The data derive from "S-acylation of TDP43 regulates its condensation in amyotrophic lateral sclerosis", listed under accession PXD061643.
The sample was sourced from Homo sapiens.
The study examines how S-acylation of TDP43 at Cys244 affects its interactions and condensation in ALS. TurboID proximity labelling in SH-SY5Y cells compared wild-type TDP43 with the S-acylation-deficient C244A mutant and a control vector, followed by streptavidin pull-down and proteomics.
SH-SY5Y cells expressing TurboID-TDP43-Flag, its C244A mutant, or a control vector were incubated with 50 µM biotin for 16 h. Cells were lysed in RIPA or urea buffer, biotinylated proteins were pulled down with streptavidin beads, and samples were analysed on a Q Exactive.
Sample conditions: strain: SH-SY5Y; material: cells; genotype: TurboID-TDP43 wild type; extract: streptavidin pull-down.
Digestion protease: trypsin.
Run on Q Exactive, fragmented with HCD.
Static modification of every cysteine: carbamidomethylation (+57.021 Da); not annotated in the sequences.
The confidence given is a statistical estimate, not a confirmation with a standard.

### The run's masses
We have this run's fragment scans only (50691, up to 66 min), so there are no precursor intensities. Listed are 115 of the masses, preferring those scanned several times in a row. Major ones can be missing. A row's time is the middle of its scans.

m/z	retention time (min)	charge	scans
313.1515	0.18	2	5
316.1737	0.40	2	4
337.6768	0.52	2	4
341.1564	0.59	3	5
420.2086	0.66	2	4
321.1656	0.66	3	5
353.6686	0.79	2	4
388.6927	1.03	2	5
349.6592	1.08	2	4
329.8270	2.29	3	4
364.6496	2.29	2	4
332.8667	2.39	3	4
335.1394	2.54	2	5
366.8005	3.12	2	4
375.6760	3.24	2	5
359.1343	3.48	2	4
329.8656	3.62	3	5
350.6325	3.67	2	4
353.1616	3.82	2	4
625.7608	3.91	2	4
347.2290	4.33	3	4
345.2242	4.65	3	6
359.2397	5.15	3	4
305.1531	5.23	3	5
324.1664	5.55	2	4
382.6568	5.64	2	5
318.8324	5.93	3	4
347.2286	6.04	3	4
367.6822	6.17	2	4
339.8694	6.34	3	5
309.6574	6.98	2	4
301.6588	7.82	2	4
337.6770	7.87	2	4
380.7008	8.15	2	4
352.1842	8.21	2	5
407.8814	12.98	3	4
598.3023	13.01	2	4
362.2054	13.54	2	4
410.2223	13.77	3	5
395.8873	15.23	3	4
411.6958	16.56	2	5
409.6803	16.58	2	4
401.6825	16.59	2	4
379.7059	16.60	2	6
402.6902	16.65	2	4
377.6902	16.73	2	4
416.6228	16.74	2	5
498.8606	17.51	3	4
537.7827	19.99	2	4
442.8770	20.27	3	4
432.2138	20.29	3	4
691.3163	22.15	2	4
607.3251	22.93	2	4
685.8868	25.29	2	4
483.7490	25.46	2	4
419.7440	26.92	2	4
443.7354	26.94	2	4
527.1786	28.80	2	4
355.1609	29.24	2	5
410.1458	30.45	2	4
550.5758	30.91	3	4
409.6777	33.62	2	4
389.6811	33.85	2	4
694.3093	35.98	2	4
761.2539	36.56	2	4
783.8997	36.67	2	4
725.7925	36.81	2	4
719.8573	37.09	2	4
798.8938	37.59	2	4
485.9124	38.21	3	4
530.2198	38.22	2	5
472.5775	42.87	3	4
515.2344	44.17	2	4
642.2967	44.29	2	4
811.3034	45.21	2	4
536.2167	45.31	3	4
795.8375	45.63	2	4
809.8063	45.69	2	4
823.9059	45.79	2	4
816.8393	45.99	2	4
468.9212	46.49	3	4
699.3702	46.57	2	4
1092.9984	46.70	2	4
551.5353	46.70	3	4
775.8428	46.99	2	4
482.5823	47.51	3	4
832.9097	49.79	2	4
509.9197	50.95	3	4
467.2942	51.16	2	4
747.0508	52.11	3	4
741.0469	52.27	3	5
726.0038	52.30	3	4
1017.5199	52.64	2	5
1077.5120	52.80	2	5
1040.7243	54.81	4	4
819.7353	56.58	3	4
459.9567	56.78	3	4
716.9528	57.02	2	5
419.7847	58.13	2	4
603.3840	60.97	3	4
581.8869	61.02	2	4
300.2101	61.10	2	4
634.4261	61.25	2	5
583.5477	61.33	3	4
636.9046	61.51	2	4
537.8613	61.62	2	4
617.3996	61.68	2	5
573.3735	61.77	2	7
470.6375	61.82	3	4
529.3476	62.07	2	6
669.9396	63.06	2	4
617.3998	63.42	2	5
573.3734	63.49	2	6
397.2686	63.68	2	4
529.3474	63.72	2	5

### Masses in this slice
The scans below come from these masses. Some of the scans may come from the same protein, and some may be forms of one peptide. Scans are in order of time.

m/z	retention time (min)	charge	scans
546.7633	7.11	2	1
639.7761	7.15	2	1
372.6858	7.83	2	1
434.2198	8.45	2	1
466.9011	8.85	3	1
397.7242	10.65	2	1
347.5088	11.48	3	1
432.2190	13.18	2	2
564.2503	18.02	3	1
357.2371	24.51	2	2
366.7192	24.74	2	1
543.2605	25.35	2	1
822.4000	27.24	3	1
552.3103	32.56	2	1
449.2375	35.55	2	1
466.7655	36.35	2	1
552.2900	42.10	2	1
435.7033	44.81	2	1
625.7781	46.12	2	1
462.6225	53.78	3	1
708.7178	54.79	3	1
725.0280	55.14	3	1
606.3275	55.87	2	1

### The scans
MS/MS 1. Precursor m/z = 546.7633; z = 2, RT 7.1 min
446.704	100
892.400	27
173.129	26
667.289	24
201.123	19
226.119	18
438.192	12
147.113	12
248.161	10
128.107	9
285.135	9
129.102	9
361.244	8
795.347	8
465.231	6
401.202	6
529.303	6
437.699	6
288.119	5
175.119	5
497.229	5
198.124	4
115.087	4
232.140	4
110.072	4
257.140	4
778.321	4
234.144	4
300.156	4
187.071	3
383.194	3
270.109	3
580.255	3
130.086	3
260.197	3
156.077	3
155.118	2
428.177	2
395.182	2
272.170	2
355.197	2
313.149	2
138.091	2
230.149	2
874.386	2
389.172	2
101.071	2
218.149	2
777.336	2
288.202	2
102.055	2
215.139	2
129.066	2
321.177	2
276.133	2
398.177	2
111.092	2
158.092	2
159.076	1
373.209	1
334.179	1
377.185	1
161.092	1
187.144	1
Annotated peaks: y1 147.113, y2 234.144, y3 321.177, y5 465.231, y6 580.255, y7 667.289, y8 795.347, y8 2+ 398.177, y9 892.400, y9 2+ 446.704, y10 2+ 497.229, b2 201.123, y1-H2O 129.102, y1-NH3 130.086, y8-H2O 777.336, y8-NH3 778.321, y8-H2O 2+ 389.172, y9-H2O 874.386, y9-H2O 2+ 437.699, y9-NH3 2+ 438.192, a2 173.129, int. PQ-CO 198.124, int. PQ 226.119, int. PQS 313.149, int. PQSD 428.177, imm Q 101.071
Suggested sequence: VTPQSDGSSSK
Confidence: high, 99%

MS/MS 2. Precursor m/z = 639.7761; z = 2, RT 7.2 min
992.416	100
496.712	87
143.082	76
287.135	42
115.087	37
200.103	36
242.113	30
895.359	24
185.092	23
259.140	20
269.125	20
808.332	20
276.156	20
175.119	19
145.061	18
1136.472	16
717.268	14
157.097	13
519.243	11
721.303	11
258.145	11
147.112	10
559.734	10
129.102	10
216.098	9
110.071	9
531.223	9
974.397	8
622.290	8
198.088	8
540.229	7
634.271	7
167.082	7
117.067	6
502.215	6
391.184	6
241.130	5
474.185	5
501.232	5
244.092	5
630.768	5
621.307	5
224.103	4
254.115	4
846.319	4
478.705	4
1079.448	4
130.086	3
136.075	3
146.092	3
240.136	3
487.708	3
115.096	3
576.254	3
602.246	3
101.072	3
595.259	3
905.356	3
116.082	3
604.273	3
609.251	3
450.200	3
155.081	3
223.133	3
Annotated peaks: y1 147.112, y2 276.156, y3 391.184, y4 519.243, y5 634.271, y6 721.303, y7 808.332, y8 895.359, y9 992.416, y9 2+ 496.712, y10 1079.448, y10 2+ 540.229, y11 1136.472, b2 143.082, b3 200.103, b4 287.135, y1-H2O 129.102, y1-NH3 130.086, y2-H2O 258.145, y4-H2O 501.232, y4-NH3 502.215, y9-H2O 974.397, y9-H2O 2+ 487.708, y10-H2O 2+ 531.223, y11-H2O 2+ 559.734, y12-H2O 2+ 595.259, b4-H2O 269.125, a2 115.087, a4 259.140, p-H2O 2+ 630.768, int. GS-CO 117.067, int. GS 145.061, int. SP-CO 157.097, int. SP-H2O 167.082, int. SP 185.092, int. AGS-H2O 198.088, int. AGS 216.098, int. GSP-H2O 224.103, int. GSP 242.113, int. DQ 244.092, int. PSSSD 474.185, int. PSSSDQ 602.246, imm Q 101.072
Suggested sequence: AAGSPSSSDQDEK
Confidence: high, 99%

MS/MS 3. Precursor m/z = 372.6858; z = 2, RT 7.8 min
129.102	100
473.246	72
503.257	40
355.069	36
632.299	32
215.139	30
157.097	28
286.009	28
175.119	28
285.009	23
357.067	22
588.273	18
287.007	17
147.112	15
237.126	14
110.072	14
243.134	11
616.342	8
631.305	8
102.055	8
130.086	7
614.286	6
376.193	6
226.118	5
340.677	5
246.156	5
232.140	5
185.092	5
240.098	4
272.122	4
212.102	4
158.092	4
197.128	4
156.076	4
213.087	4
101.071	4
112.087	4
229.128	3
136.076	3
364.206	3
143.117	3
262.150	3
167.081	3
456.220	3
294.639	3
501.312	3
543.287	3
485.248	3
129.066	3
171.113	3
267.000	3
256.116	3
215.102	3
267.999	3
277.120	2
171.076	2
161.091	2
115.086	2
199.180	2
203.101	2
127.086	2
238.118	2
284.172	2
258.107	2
Annotated peaks: y1 175.119, y2 262.150, y3 376.193, y4 473.246, y4 2+ 237.126, y5 588.273, y5 2+ 294.639, b2 157.097, b3 272.122, y1-NH3 158.092, y4-NH3 456.220, a2 129.102, int. DP-CO 185.092, int. PN 212.102, int. DP 213.087, int. VD 215.102, imm R-NH3 112.087
Suggested sequence: GVDPNSR
Confidence: high, 98%

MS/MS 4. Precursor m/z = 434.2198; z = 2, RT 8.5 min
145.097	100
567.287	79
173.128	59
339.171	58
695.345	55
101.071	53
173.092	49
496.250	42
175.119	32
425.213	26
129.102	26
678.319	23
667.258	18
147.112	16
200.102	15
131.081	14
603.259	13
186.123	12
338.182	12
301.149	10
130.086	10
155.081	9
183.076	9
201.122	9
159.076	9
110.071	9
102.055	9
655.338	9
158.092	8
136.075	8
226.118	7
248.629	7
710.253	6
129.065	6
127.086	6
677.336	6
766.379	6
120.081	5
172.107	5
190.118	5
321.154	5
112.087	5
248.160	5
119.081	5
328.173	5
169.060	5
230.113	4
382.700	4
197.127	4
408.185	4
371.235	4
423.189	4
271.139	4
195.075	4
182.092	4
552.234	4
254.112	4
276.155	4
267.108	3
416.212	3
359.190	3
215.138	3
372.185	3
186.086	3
Annotated peaks: y1 175.119, y2 338.182, y3 425.213, y4 496.250, y4 2+ 248.629, y5 567.287, y6 695.345, y7 766.379, b2 173.092, b3 301.149, b4 372.185, y1-NH3 158.092, y2-NH3 321.154, y3-NH3 408.185, y6-H2O 677.336, y6-NH3 678.319, y6-H2O 2+ 339.171, b2-H2O 155.081, a2 145.097, int. AS-CO 131.081, int. AS 159.076, int. AQ-CO 172.107, int. AQ 200.102, int. AAS 230.113, int. AQA 271.139, imm Q 101.071, imm R-NH3 112.087, imm Y 136.075
Suggested sequence: TAQAASYR
Confidence: high, 99%

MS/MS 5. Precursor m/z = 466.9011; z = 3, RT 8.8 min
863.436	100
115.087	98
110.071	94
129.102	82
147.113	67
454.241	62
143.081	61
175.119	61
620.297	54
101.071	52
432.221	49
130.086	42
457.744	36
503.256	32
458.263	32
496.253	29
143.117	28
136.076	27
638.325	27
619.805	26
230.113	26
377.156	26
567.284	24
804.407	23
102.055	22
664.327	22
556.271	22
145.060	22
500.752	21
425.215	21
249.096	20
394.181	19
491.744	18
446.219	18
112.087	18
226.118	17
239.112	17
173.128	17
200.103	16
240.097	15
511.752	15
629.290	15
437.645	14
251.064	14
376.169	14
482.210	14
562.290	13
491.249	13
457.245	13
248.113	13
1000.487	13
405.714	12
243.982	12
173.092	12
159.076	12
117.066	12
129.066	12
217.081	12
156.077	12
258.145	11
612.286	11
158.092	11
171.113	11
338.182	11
Annotated peaks: y1 175.119, y2 338.182, y3 425.215, y4 496.253, y5 567.284, y6 638.325, y8 863.436, y8 2+ 432.221, y9 1000.487, y9 2+ 500.752, y12 2+ 664.327, b2 143.081, y1-NH3 158.092, y9-H2O 2+ 491.744, y10-NH3 2+ 556.271, y11-H2O 2+ 619.805, y11-NH3 2+ 620.297, a2 115.087, int. AS 159.076, int. AQ 200.103, int. PQ 226.118, int. AAS 230.113, int. QQH 394.181, imm Q 101.071, imm H 110.071, imm R-NH3 112.087, imm Y 136.076
Suggested sequence: AAQQHPQAAASYR
Confidence: high, 99%

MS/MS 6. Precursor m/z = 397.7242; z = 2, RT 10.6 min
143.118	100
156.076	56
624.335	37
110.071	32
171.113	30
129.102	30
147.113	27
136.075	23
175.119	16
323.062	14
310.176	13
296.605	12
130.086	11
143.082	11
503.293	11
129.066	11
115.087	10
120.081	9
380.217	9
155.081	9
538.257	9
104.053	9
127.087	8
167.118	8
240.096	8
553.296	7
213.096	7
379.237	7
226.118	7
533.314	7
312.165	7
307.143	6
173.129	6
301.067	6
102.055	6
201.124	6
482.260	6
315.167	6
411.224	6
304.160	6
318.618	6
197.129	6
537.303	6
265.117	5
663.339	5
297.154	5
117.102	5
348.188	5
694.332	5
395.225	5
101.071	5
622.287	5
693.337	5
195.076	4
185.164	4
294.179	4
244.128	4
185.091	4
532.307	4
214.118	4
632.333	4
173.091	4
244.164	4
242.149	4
Annotated peaks: y1 147.113, y2 310.176, y3 411.224, y4 482.260, y5 553.296, y6 624.335, b2 171.113, b3 242.149, y1-H2O 129.102, y1-NH3 130.086, y6-NH3 2+ 304.160, a2 143.118, int. AAA 214.118, int. AAT-H2O 226.118, int. AAT 244.128, int. AAAT 315.167, imm Y 136.075
Suggested sequence: AVAAATYK
Confidence: high, 99%

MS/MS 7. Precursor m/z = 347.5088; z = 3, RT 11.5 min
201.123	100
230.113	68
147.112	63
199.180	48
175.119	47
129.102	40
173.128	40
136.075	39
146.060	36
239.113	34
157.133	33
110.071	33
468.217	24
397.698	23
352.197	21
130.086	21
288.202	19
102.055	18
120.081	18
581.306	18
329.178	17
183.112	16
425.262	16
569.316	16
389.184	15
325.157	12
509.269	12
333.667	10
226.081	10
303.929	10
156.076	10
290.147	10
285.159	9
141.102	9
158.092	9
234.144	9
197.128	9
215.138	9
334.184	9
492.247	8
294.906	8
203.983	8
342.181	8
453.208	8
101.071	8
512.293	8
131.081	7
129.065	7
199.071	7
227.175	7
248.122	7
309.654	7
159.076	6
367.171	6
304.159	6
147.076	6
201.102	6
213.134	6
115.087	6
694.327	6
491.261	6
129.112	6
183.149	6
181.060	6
Annotated peaks: y1 175.119, y2 288.202, y3 425.262, y3 2+ 213.134, y4 512.293, y5 569.316, y5 2+ 285.159, y6 2+ 342.181, y1-NH3 158.092, y6-NH3 2+ 333.667, y7-H2O 2+ 397.698, a2 201.123, imm E 102.055, imm H 110.071, imm R 129.112
Suggested sequence: DLENGSHIR
Confidence: high, 99%

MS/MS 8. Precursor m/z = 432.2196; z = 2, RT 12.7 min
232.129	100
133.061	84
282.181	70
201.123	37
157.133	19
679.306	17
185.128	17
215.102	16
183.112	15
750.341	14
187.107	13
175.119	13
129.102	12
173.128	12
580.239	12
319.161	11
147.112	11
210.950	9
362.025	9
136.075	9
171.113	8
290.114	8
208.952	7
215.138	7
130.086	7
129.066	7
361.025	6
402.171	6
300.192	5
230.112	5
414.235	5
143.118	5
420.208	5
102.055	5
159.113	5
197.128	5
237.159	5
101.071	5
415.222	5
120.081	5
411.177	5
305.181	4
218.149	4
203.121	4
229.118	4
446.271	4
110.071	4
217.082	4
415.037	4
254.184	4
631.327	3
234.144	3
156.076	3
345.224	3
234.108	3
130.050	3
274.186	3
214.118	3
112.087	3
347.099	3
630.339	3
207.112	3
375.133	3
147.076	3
Annotated peaks: y1 147.112, y2 234.144, y3 305.181, y4 420.208, y5 580.239, y6 679.306, y7 750.341, b2 185.128, y1-H2O 129.102, y1-NH3 130.086, a2 157.133
Suggested sequence: LAVCDASK
Confidence: high, 99%

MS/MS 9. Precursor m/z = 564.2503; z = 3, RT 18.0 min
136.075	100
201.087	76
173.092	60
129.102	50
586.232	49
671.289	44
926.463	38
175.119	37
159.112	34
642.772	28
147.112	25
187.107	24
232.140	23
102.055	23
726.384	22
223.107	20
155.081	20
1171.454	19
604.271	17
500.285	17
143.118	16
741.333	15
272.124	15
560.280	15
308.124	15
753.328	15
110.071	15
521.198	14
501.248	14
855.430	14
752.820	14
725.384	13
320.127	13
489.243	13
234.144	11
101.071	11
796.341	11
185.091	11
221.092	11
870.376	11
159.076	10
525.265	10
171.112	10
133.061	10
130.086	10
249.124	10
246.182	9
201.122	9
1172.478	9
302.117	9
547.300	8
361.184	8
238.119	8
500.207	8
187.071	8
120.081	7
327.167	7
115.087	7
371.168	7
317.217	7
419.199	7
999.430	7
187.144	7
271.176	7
Annotated peaks: y1 175.119, y2 232.140, y3 361.184, y4 489.243, y5 604.271, y6 741.333, y6 2+ 371.168, y7 870.376, y8 999.430, y8 2+ 500.207, y10 1171.454, y10 2+ 586.232, y11 2+ 642.772, y12 2+ 671.289, y13 2+ 752.820, y14 2+ 796.341, b2 187.107, a2 159.112, int. GI-CO 143.118, int. EG-CO 159.076, int. GI 171.112, int. EG 187.071, int. YG 221.092, int. SYG 308.124, imm Q 101.071, imm E 102.055, imm H 110.071, imm Y 136.075, y13 2+ M+1 753.328
Suggested sequence: VSYGIGDEEHDQEGR
Confidence: high, 99%

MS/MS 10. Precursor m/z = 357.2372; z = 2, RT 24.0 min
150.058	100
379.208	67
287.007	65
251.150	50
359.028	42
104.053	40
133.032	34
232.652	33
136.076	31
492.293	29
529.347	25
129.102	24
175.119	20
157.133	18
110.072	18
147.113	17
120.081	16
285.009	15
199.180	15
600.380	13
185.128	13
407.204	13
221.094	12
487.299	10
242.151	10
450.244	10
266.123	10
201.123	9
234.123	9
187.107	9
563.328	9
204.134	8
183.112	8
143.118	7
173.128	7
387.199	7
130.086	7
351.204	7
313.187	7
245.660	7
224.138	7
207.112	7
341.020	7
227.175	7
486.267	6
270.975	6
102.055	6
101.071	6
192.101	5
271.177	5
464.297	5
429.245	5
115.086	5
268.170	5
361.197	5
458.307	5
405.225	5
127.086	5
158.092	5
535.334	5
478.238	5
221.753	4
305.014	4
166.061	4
Annotated peaks: y1 175.119, y4 458.307, y5 529.347, y6 600.380, b2 185.128, y1-NH3 158.092, y2-NH3 271.177, a2 157.133
Suggested sequence: LAAAVLR
Confidence: fairly high, 90%

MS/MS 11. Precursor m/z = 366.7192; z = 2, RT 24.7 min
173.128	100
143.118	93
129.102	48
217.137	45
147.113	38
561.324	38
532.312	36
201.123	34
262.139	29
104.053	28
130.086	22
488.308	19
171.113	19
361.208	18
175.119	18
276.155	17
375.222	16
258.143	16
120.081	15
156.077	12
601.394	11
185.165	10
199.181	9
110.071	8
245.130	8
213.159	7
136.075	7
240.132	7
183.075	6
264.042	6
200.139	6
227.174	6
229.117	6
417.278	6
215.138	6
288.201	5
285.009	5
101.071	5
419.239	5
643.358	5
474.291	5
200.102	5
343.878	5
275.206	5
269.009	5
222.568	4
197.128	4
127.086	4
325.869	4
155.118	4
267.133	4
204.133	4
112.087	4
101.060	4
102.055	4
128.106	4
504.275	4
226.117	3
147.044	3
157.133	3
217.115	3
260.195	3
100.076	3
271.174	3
Annotated peaks: y1 147.113, y2 262.139, y3 361.208, y4 474.291, y5 561.324, b2 171.113, b3 258.143, y1-H2O 129.102, y1-NH3 130.086, b3-H2O 240.132, a2 143.118
Suggested sequence: GLSLVDK at M+1
Confidence: high, 99%

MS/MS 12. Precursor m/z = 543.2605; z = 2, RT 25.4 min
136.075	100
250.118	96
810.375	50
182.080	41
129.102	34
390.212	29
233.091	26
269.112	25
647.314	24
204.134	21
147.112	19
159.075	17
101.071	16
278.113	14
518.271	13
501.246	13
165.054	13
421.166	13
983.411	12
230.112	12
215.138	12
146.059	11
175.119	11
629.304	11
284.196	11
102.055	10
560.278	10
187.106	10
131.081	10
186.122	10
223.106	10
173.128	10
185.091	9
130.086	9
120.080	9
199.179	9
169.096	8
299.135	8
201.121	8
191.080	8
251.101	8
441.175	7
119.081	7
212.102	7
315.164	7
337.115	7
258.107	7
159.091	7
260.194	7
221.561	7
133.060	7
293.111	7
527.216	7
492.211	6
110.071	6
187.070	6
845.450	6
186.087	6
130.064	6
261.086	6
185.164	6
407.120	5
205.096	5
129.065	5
Annotated peaks: y1 182.080, y2 269.112, b2 230.112, y2-H2O 251.101, b2-H2O 212.102, b3-H2O 299.135, imm Q 101.071, imm Y 136.075
Suggested sequence: TQSSASLAASY
Confidence: medium, 65%

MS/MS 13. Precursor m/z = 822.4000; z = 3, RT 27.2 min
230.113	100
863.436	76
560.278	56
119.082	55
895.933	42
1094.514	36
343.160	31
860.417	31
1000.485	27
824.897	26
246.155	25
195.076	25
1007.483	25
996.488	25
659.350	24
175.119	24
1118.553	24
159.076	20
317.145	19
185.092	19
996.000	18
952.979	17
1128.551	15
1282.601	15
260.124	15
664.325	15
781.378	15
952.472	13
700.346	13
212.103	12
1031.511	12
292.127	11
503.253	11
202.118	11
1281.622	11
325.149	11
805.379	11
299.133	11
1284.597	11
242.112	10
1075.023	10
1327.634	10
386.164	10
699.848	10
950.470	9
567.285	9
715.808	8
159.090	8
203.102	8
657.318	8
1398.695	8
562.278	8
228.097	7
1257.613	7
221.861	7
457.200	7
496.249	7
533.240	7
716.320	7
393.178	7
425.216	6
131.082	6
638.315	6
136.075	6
Relative to scan 5, this peptide measures about 1066.50 Da heavier. Recurring here: that scan's y1, y3, y4, y5, y6, y8, y9 and y12 2+.
Annotated peaks: y1 175.119, y3 425.216, y4 496.249, y5 567.285, y6 638.315, y8 863.436, y9 1000.485, y10 1128.551, y12 1327.634, y12 2+ 664.325, y13 1398.695, y13 2+ 699.848, y14 2+ 781.378, y15 2+ 824.897, y16 2+ 860.417, y17 2+ 895.933, y18 2+ 952.472, y19 2+ 996.000, y20 2+ 1031.511, y21 2+ 1075.023, y22 2+ 1118.553, b2 230.113, b3 317.145, b2-H2O 212.103, b3-H2O 299.133, b4-H2O 386.164, b5-H2O 457.200, b7-H2O 657.318, a2 202.118, int. SA-CO 131.082, int. SA 159.076, int. AASY 393.178, imm Y 136.075, y13 2+ M+1 700.346, y18 2+ M+1 952.979
Suggested sequence: TQSSASLAASYAAQQHPQAAASYR
Confidence: high, 99%

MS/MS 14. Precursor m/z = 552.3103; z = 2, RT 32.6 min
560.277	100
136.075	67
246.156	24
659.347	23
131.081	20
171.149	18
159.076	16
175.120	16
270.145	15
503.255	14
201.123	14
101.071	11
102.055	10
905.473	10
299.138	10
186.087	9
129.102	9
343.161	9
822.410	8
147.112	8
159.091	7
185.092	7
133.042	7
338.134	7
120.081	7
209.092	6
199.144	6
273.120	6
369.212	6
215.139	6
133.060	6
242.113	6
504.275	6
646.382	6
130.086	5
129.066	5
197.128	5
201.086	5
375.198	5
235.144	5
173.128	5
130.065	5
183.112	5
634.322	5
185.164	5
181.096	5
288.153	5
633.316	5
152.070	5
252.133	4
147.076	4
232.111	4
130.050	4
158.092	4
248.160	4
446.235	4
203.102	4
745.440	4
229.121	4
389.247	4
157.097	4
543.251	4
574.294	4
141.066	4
Annotated peaks: y1 147.112, y2 248.160, y6 646.382, y7 745.440, y8 905.473, b2 199.144, y1-H2O 129.102, y1-NH3 130.086, a2 171.149, imm E 102.055, imm C(cam) 133.042
Suggested sequence: VVCVEGIVTK
Confidence: medium, 80%

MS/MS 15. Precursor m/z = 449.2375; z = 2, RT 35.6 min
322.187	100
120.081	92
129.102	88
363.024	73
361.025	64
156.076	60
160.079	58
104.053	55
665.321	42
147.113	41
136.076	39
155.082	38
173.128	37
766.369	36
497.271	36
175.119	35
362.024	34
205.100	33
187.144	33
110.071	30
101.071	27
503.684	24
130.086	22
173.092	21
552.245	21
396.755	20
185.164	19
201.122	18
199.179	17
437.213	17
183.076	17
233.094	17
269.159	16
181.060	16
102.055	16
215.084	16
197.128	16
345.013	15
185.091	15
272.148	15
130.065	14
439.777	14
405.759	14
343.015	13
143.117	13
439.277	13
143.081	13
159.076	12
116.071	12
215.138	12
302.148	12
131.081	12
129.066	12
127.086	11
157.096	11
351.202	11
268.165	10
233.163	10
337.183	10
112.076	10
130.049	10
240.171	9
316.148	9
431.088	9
Annotated peaks: y1 156.076, y2 269.159, y4 497.271, b2-H2O 183.076, a1 102.055, a2 173.092, imm H 110.071
Suggested sequence: EASIDILH
Confidence: low, 45%

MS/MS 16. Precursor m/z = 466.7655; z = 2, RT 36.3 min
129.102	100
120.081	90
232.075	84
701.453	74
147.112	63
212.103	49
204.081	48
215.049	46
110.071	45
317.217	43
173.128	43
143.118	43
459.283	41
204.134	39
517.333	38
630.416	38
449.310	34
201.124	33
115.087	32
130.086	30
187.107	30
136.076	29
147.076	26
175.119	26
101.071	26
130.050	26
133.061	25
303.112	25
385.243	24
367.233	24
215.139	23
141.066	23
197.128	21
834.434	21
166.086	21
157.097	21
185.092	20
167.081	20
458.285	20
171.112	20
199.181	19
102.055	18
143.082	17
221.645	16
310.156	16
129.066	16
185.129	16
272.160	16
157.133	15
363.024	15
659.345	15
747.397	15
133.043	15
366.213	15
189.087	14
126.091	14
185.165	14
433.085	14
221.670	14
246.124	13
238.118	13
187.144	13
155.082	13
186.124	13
Annotated peaks: y1 147.112, y2 204.134, y3 317.217, y5 517.333, y6 630.416, y7 701.453, b2 232.075, b3 303.112, y1-H2O 129.102, y1-NH3 130.086, y2-H2O 186.124, y2-NH3 187.107, a2 204.081, int. AIS 272.160, int. AISI 385.243, imm C(cam) 133.043
Suggested sequence: ACAISILGK
Confidence: high, 99%

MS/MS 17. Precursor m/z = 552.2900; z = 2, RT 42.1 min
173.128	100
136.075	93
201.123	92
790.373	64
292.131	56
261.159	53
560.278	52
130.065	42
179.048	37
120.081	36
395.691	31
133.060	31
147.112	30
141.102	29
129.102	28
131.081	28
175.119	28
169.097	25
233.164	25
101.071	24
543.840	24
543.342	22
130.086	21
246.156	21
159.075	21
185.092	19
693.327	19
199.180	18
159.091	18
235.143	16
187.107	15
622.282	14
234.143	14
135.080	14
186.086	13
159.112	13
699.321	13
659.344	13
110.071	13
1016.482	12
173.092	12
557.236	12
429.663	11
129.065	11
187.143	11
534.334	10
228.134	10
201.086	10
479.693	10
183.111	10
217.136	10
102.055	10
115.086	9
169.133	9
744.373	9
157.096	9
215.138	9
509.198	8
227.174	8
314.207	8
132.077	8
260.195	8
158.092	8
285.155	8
Annotated peaks: y1 147.112, y2 234.143, y4 509.198, y5 622.282, y6 693.327, y7 790.373, y7 2+ 395.691, b2 201.123, b3 314.207, y1-H2O 129.102, y1-NH3 130.086, b2-H2O 183.111, a2 173.128, int. PALCD 557.236
Suggested sequence: SLLPALCDSK
Confidence: high, 99%

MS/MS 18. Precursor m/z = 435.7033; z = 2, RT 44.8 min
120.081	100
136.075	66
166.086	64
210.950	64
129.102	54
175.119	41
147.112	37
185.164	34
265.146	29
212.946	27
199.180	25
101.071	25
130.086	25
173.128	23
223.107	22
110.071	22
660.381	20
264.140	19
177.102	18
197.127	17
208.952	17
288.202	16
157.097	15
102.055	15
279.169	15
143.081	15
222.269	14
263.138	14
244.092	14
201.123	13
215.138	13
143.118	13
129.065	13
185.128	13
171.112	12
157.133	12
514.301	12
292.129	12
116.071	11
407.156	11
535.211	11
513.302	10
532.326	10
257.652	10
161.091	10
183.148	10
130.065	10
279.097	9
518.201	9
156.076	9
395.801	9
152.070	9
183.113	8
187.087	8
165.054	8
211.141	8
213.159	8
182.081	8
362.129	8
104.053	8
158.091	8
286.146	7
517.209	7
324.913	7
Annotated peaks: y1 166.086, y2 223.107, b2 244.092, b3 407.156, b4 535.211, a1 101.071, imm F 120.081, imm Y 136.075
Suggested sequence: QDYQLGF
Confidence: low, 45%

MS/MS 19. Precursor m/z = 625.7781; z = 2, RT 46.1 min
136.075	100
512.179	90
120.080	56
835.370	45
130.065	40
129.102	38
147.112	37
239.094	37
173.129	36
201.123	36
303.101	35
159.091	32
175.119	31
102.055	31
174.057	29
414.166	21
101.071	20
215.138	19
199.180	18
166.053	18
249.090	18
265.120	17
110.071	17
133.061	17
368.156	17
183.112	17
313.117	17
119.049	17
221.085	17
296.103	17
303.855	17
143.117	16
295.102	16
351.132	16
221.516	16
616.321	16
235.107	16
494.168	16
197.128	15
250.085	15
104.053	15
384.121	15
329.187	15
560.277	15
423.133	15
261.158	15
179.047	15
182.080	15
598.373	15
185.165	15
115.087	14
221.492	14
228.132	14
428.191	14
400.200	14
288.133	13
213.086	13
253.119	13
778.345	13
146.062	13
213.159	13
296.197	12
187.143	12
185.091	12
Annotated peaks: y1 175.119, y7 778.345, y8 835.370, b1 174.057, b2 303.101, y4-H2O 400.200, a1 146.062, imm E 102.055, imm M 104.053
Suggested sequence: [Acetyl]-MELGSCLEGGR
Confidence: fairly high, 90%

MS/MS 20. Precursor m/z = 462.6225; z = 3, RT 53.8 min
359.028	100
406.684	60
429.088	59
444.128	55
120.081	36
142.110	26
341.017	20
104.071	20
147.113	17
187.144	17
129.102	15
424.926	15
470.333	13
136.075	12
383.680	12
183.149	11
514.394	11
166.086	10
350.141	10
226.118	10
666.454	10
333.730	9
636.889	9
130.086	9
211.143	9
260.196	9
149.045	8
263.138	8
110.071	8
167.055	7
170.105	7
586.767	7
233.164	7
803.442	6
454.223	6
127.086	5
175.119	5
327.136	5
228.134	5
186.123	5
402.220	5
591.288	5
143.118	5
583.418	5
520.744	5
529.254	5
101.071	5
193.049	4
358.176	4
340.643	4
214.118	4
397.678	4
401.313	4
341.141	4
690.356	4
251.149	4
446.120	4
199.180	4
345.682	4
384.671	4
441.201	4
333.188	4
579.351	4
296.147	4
Annotated peaks: y1 147.113, y2 260.196, y3 2+ 187.144, y4 470.333, y5 583.418, y11 2+ 636.889, y11 3+ 424.926, b2 211.143, b7 803.442, b7 2+ 402.220, y1-H2O 129.102, y1-NH3 130.086, y10-H2O 2+ 579.351, a2 183.149, imm Q 101.071, imm H 110.071
Suggested sequence: LPQVEHVLPLLK
Confidence: high, 99%

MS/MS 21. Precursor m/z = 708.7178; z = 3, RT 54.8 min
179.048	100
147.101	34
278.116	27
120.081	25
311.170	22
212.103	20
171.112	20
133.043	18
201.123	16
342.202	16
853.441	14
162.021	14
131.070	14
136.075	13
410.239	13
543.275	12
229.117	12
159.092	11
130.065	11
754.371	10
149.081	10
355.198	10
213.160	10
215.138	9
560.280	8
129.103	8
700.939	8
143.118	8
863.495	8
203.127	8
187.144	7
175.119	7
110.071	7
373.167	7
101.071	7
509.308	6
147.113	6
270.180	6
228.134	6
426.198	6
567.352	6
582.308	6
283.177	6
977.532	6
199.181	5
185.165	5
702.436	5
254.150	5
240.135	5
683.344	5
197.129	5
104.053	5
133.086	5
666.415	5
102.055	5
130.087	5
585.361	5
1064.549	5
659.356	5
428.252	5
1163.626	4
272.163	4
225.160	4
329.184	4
Annotated peaks: y1 179.048, y2 278.116, b2 171.112, b3 270.180, b5 428.252, b6 543.275, b8 754.371, b9 853.441, b11 1064.549, b5-H2O 410.239, a2 143.118, int. PNV 311.170, int. AVSA 329.184, int. DPNV 426.198, int. PNVVV 509.308, imm C(cam) 133.043
Suggested sequence: VAVSADPNVPNVVVTGLTLVC
Confidence: high, 99%

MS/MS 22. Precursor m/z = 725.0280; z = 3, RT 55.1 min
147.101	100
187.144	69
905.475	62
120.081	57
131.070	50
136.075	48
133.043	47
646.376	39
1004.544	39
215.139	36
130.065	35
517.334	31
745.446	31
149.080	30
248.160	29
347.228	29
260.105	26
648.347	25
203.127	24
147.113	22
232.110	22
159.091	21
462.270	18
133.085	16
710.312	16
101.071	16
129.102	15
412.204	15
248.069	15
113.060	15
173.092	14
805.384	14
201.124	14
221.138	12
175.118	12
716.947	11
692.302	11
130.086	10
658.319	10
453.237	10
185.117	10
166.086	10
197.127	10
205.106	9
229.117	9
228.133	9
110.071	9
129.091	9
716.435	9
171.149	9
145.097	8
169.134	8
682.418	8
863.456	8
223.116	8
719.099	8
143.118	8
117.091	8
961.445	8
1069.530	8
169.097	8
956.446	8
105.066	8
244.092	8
Annotated peaks: y1 147.113, y2 248.160, y3 347.228, y5 517.334, y6 646.376, y7 745.446, y8 905.475, y8 2+ 453.237, y9 1004.544, b2 215.139, b6 710.312, y1-H2O 129.102, y1-NH3 130.086, b2-H2O 197.127, b6-H2O 692.302, b7-H2O 805.384, a2 187.144, imm F 120.081, imm C(cam) 133.043
Suggested sequence: TLTSCFLSCVVCVEGIVTK
Confidence: high, 99%

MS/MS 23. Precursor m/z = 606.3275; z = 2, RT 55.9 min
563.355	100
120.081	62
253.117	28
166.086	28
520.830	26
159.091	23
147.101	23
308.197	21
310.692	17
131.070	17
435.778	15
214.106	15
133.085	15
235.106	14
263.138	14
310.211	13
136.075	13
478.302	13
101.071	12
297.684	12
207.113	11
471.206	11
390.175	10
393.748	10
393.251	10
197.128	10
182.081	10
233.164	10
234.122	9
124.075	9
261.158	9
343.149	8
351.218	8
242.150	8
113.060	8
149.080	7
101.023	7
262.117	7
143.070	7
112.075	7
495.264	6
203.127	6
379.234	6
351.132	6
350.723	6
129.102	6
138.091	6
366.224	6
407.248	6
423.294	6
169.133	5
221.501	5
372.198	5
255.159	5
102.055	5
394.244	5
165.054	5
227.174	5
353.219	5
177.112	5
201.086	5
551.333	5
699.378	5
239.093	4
Annotated peaks: y1 166.086, y2 253.117, b2 262.117, b3 390.175, b6 699.378, y2-H2O 235.106, a2 234.122, int. PVI 310.211, int. PVII 423.294, imm Q 101.071, imm F 120.081
Suggested sequence: NFQPVIIFSF
Confidence: medium, 75%

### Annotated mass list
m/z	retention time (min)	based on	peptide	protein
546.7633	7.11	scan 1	VTPQSDGSSSK	HSPA4
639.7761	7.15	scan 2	AAGSPSSSDQDEK	PRRC2C
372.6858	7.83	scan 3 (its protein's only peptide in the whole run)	GVDPNSR	JPT1 (rests on one peptide)
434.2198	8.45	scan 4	TAQAASYR	RBM14
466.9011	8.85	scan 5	AAQQHPQAAASYR	RBM14
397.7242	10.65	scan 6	AVAAATYK	SART3
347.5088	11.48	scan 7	DLENGSHIR	MCM3
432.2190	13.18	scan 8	LAVCDASK	WDR1
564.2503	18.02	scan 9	VSYGIGDEEHDQEGR	APEX1
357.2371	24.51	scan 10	LAAAVLR	ANKHD1
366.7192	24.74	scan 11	GLSLVDK at M+1	RRM2
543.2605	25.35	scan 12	TQSSASLAASY (uncertain)	RBM14, if the peptide is right
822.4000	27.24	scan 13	TQSSASLAASYAAQQHPQAAASYR	RBM14
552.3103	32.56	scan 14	VVCVEGIVTK (uncertain)	MCM3, if the peptide is right
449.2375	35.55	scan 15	EASIDILH (only a guess)	PSMD11, if the peptide is right
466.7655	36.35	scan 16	ACAISILGK	LDHB
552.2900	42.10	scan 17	SLLPALCDSK	APEX1
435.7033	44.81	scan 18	QDYQLGF (only a guess)	AIMP2, if the peptide is right
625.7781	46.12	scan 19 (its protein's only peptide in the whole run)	[Acetyl]-MELGSCLEGGR	TDP2 (rests on one peptide)
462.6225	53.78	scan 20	LPQVEHVLPLLK	MTREX
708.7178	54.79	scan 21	VAVSADPNVPNVVVTGLTLVC	ARHGDIA
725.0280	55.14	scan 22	TLTSCFLSCVVCVEGIVTK	MCM3
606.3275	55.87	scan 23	NFQPVIIFSF (uncertain)	MTREX, if the peptide is right

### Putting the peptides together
- Scans 4, 5 and 13: 3 peptides of RNA-binding protein 14 (RBM14, Q96PK6). These scans cover residues 267-274 and 518-541 of its 669 residues. Scan 12 may belong here too.
- Scans 7 and 22: 2 peptides of DNA replication licensing factor MCM3 (MCM3, P25205). These scans cover residues 115-133 and 328-336 of its 808 residues. Scan 14 may belong here too.
- Scans 9 and 17: 2 peptides of DNA repair nuclease/redox regulator APEX1 (APEX1, P27695). These scans cover residues 142-156 and 290-299 of its 318 residues.